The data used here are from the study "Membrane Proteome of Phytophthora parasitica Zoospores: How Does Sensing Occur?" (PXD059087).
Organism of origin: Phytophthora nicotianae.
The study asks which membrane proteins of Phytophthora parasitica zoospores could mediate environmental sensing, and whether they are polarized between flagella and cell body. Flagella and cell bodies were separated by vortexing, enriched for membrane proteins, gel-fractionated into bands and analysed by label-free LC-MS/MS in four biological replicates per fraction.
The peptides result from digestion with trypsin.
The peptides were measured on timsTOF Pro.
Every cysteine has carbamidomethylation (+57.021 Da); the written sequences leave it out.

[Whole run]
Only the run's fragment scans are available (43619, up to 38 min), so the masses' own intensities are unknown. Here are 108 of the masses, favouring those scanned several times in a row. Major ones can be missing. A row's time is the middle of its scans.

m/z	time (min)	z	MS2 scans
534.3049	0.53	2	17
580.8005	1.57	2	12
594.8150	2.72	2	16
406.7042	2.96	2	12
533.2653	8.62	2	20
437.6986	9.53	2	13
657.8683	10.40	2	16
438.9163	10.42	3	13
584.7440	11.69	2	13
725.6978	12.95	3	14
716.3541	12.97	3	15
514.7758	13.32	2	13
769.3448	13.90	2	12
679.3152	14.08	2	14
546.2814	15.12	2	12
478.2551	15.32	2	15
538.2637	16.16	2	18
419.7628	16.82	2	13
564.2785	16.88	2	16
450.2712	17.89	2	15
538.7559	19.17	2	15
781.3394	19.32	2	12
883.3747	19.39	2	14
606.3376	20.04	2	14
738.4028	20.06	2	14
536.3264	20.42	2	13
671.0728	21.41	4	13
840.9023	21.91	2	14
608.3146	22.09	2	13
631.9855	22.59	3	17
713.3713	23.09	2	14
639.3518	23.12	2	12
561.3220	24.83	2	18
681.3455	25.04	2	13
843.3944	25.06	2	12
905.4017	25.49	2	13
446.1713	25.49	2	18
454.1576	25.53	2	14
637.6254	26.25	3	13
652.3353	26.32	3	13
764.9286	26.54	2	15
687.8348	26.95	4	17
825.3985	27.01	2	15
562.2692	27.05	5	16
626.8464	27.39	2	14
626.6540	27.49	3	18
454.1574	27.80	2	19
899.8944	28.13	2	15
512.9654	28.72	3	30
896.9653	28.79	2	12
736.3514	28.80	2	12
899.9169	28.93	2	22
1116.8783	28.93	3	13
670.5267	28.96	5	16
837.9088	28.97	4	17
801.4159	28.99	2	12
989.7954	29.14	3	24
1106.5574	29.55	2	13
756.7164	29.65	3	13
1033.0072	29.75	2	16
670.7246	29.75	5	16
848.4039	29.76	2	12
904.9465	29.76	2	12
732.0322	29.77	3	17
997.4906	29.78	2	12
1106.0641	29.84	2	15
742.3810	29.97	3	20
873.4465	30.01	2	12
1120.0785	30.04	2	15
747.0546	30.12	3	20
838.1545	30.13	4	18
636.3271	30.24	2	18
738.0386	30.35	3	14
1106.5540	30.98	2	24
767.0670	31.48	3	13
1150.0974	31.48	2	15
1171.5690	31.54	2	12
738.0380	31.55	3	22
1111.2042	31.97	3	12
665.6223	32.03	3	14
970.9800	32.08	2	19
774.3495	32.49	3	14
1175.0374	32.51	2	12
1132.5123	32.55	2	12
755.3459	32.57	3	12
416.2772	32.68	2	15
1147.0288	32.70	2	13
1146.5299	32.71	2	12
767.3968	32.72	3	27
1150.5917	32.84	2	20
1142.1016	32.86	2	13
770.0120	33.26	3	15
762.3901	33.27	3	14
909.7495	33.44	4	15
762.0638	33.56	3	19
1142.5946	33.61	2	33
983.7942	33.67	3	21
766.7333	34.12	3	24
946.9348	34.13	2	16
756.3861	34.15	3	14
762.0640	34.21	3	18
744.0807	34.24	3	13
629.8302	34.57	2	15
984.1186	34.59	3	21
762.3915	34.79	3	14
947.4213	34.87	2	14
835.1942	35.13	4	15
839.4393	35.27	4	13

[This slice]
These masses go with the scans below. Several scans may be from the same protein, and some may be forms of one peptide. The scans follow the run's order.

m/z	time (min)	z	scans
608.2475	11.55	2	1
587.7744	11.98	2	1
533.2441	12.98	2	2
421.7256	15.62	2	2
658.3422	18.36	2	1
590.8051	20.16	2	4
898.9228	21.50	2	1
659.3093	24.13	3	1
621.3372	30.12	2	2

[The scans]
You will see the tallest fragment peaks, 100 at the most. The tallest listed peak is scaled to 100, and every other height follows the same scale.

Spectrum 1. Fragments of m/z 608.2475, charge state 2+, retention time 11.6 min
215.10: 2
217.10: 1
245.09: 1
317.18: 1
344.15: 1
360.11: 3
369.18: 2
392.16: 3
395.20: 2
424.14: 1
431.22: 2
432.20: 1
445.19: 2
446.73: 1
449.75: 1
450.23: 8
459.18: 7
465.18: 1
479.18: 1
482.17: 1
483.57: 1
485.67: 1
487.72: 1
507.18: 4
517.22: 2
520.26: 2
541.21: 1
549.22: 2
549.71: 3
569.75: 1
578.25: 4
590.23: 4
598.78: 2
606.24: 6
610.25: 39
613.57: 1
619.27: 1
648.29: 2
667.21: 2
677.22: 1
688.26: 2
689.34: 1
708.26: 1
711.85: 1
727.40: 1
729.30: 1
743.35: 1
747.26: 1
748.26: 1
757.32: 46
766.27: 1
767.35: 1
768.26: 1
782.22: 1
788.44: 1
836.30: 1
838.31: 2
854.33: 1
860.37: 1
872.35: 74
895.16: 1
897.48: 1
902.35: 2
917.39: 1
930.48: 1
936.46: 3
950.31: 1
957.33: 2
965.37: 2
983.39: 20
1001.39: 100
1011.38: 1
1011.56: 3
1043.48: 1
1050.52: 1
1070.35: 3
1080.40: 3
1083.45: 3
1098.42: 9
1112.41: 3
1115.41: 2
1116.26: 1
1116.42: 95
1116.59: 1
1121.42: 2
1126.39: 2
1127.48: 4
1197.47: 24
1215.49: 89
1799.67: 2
Interpreted peaks: 450.23 (y4); 610.25 (y5); 757.32 (y6); 872.35 (y7); 1001.39 (y8); 1116.42 (y9); 215.10 (b2); 344.15 (b3); 459.18 (b4); 606.24 (b5); 766.27 (b6); 432.20 (y4-H2O); 854.33 (y7-H2O); 983.39 (y8-H2O); 1098.42 (y9-H2O); 549.71 (y9-H2O++); 748.26 (b6-H2O); 1215.49 (p)
Candidate peptides:
1. VDEDFCDSTK - very strong
Source protein: Carboxypeptidase (L914_09258, W2NAW5)

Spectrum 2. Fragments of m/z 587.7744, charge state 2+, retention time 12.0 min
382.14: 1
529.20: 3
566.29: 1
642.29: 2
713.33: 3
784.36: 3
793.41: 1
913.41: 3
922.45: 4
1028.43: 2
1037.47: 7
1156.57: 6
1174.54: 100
Interpreted peaks: 793.41 (y7); 922.45 (y8); 1037.47 (y9); 382.14 (b3); 529.20 (b4); 642.29 (b5); 713.33 (b6); 784.36 (b7); 913.41 (b8); 1028.43 (b9); 1174.54 (p)
Candidate peptides:
1. HDEFLAAEDK - very strong
Source protein: Carboxypeptidase (L914_09258, W2NAW5)

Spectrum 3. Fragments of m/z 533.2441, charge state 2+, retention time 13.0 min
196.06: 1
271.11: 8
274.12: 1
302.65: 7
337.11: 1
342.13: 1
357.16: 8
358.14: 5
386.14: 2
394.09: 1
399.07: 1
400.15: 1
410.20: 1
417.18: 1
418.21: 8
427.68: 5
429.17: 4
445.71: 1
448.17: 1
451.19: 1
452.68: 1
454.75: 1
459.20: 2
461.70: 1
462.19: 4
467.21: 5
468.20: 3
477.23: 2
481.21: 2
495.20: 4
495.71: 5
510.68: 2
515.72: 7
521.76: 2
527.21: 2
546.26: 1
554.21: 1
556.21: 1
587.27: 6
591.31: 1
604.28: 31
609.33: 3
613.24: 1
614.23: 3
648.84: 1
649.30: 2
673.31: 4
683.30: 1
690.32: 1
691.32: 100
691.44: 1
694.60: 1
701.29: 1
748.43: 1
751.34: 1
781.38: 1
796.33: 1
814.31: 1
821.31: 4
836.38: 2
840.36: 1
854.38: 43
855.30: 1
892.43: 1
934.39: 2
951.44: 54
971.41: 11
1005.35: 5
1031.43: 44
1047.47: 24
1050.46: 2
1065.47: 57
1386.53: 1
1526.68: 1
Interpreted peaks: 418.21 (y3); 604.28 (y4); 691.32 (y5); 854.38 (y6); 951.44 (y7); 462.19 (b4); 587.27 (y4-NH3); 673.31 (y5-H2O); 836.38 (y6-H2O); 467.21 (y7-H2O++); 357.16 (b3-H2O); 358.14 (b3-NH3); 1065.47 (p); 274.12 (internal-SW)
Candidate peptides:
1. NPYSWNER - very strong
Source protein: Carboxypeptidase (L914_09258, W2NAW5)

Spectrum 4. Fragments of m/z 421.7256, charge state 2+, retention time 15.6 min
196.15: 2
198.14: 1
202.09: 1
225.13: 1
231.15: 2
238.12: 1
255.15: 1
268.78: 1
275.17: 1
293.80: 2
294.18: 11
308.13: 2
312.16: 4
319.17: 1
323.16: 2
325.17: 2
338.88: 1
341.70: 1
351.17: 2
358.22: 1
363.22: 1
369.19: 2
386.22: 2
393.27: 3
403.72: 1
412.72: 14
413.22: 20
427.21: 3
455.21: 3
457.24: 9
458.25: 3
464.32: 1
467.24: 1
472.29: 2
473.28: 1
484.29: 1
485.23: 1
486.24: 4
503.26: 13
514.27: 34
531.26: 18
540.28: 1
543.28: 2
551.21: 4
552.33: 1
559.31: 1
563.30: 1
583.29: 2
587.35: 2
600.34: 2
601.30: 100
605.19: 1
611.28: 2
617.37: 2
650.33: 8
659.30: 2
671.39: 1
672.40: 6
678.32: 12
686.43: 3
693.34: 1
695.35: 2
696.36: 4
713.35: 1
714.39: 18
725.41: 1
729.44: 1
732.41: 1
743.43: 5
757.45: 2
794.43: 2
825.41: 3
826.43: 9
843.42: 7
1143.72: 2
Interpreted peaks: 294.18 (y2); 514.27 (y4); 601.30 (y5); 714.39 (y6); 583.29 (y5-H2O); 531.26 (b5-H2O); 678.32 (b6-H2O); 412.72 (p-H2O++); 308.13 (internal-SGY)
Candidate peptides:
1. QLSGYFK - very strong
Source protein: Carboxypeptidase (L914_09258, W2NAW5)

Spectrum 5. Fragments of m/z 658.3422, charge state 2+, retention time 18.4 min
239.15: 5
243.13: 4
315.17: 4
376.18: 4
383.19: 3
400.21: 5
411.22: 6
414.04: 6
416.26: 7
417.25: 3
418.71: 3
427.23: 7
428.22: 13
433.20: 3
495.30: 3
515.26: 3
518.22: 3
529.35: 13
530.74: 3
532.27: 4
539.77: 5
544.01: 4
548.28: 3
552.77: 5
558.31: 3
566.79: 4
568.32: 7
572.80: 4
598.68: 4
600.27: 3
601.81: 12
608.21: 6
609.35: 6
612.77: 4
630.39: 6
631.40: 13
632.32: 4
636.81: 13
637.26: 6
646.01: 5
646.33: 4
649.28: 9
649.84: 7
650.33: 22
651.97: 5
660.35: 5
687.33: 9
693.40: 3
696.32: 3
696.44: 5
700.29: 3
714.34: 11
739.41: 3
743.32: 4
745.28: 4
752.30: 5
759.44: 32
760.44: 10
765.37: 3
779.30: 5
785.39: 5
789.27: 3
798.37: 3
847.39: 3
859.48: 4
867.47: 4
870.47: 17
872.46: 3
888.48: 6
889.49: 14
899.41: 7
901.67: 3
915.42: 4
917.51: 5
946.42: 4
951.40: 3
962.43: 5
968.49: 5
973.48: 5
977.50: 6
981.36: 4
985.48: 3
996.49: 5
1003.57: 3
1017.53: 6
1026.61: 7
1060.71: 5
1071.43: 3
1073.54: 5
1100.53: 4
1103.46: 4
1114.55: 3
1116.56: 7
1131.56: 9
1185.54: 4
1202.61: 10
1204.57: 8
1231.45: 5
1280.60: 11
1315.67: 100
Interpreted peaks: 416.26 (y3); 529.35 (y4); 630.39 (y5); 759.44 (y6); 888.48 (y7); 1017.53 (y8); 1131.56 (y9); 1202.61 (y10); 601.81 (y10++); 870.47 (y7-H2O); 1114.55 (y9-NH3); 996.49 (b9-NH3); 649.84 (p-NH3++)
Candidate peptides:
1. IANEEETLIQR - strong
Source protein: Cell 5A endo-1 (AM587_10010228, W2LA82)

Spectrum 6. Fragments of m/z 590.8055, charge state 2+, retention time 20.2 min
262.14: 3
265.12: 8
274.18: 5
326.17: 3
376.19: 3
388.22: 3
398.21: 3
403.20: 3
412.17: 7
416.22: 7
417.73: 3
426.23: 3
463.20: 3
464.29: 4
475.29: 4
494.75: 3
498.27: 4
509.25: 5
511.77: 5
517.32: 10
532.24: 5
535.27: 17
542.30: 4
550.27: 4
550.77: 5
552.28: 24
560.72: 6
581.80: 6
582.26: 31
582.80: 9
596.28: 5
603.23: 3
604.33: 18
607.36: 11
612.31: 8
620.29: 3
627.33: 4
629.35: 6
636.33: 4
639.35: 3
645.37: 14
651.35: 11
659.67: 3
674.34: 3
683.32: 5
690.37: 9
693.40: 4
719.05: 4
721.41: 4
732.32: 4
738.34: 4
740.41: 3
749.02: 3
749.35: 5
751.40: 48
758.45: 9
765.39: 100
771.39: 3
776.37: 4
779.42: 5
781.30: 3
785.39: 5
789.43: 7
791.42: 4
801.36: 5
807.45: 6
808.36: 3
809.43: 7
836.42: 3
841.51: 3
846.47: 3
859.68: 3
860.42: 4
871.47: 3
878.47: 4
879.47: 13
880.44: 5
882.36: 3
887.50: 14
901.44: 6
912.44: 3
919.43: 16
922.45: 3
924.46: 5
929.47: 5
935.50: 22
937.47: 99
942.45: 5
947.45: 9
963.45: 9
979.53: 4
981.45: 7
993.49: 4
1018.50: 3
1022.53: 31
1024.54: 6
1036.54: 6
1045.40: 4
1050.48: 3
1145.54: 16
Interpreted peaks: 274.18 (y2); 552.28 (y4); 651.35 (y5); 765.39 (y6); 878.47 (y7); 935.50 (y8); 1022.53 (y9); 511.77 (y9++); 416.22 (b5); 398.21 (b5-H2O); 612.31 (b7-NH3); 581.80 (p-H2O++)
Candidate peptides:
1. SASGLNVYDVR - very strong
Source protein: Carboxypeptidase (L914_09258, W2NAW5)

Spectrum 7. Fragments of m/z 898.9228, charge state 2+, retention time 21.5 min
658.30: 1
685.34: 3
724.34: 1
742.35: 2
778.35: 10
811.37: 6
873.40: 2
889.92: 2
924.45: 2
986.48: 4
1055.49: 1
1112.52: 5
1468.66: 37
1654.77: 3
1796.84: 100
Interpreted peaks: 724.34 (y6); 811.37 (y7); 924.45 (y8); 1055.49 (y9); 1112.52 (y10); 1468.66 (y13); 778.35 (y14++); 1654.77 (y15); 685.34 (b7); 742.35 (b8); 873.40 (b9); 986.48 (b10); 889.92 (p-H2O++); 1796.84 (p)
Candidate peptides:
1. AAVSPCVGMISSCQTTK - very strong
Source protein: Carboxypeptidase (L914_09258, W2NAW5)

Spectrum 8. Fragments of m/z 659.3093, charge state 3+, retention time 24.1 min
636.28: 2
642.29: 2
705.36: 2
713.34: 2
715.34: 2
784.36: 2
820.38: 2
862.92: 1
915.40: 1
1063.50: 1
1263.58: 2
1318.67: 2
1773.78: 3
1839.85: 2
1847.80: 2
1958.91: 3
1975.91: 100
Against scan 2, this peptide measures about 801.37 Da heavier. Recurring here: that scan's b5, b6 and b7.
Interpreted peaks: 705.36 (y6); 820.38 (y7); 1063.50 (y9); 1263.58 (y11); 642.29 (b5); 713.34 (b6); 784.36 (b7); 636.28 (b11++); 915.40 (b16++); 1975.91 (p)
Candidate peptides:
1. HDEFLAAEDKDWTVDGK - strong
Source protein: Carboxypeptidase (L914_09258, W2NAW5)

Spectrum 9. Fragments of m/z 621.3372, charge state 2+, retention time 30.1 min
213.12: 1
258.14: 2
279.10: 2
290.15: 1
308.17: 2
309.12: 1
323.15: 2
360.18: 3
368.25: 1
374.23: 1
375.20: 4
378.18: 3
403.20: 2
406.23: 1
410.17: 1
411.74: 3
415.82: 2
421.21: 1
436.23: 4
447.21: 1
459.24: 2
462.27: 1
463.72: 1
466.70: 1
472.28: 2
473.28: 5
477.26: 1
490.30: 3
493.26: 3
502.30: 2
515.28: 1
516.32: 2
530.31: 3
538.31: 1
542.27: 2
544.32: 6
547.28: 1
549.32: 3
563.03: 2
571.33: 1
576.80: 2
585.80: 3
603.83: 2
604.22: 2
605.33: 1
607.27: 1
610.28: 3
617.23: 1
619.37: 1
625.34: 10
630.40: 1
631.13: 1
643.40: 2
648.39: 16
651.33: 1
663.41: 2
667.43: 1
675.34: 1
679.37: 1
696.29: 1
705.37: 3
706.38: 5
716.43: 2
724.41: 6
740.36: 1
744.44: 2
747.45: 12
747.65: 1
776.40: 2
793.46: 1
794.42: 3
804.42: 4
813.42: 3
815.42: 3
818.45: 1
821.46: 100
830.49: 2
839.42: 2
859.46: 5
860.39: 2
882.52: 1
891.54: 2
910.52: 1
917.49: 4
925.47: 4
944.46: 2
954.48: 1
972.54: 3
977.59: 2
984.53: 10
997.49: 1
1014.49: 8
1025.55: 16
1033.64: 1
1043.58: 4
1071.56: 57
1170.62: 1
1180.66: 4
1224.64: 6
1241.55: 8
Interpreted peaks: 462.27 (y4); 625.34 (y5); 724.41 (y6); 821.46 (y7); 984.53 (y8); 1071.56 (y9); 1170.62 (y10); 585.80 (y10++); 258.14 (b3); 421.21 (b4); 804.42 (y7-NH3); 576.80 (y10-H2O++); 403.20 (b4-H2O); 473.28 (internal-PVYL); 544.32 (internal-PVYLA)
Candidate peptides:
1. AVSYPVYLAMK - very strong
Source protein: Carboxypeptidase (L914_09258, W2NAW5)

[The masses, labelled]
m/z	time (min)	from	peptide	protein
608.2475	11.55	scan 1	VDEDFCDSTK	Carboxypeptidase (W2NAW5)
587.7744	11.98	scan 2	HDEFLAAEDK	Carboxypeptidase (W2NAW5)
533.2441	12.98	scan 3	NPYSWNER	Carboxypeptidase (W2NAW5)
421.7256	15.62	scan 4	QLSGYFK	Carboxypeptidase (W2NAW5)
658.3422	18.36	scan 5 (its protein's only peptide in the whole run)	IANEEETLIQR	Cell 5A endo-1 (W2LA82) (rests on one peptide)
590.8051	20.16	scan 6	SASGLNVYDVR	Carboxypeptidase (W2NAW5)
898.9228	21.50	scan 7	AAVSPCVGMISSCQTTK	Carboxypeptidase (W2NAW5)
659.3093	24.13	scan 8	HDEFLAAEDKDWTVDGK	Carboxypeptidase (W2NAW5)
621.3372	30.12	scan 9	AVSYPVYLAMK	Carboxypeptidase (W2NAW5)

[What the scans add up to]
- Scans 1, 2, 3, 4, 6, 7, 8 and 9: 8 peptides of Carboxypeptidase (L914_09258, W2NAW5). These scans cover residues 54-70, 129-136, 254-281, 300-310 and 408-424 of its 496 residues.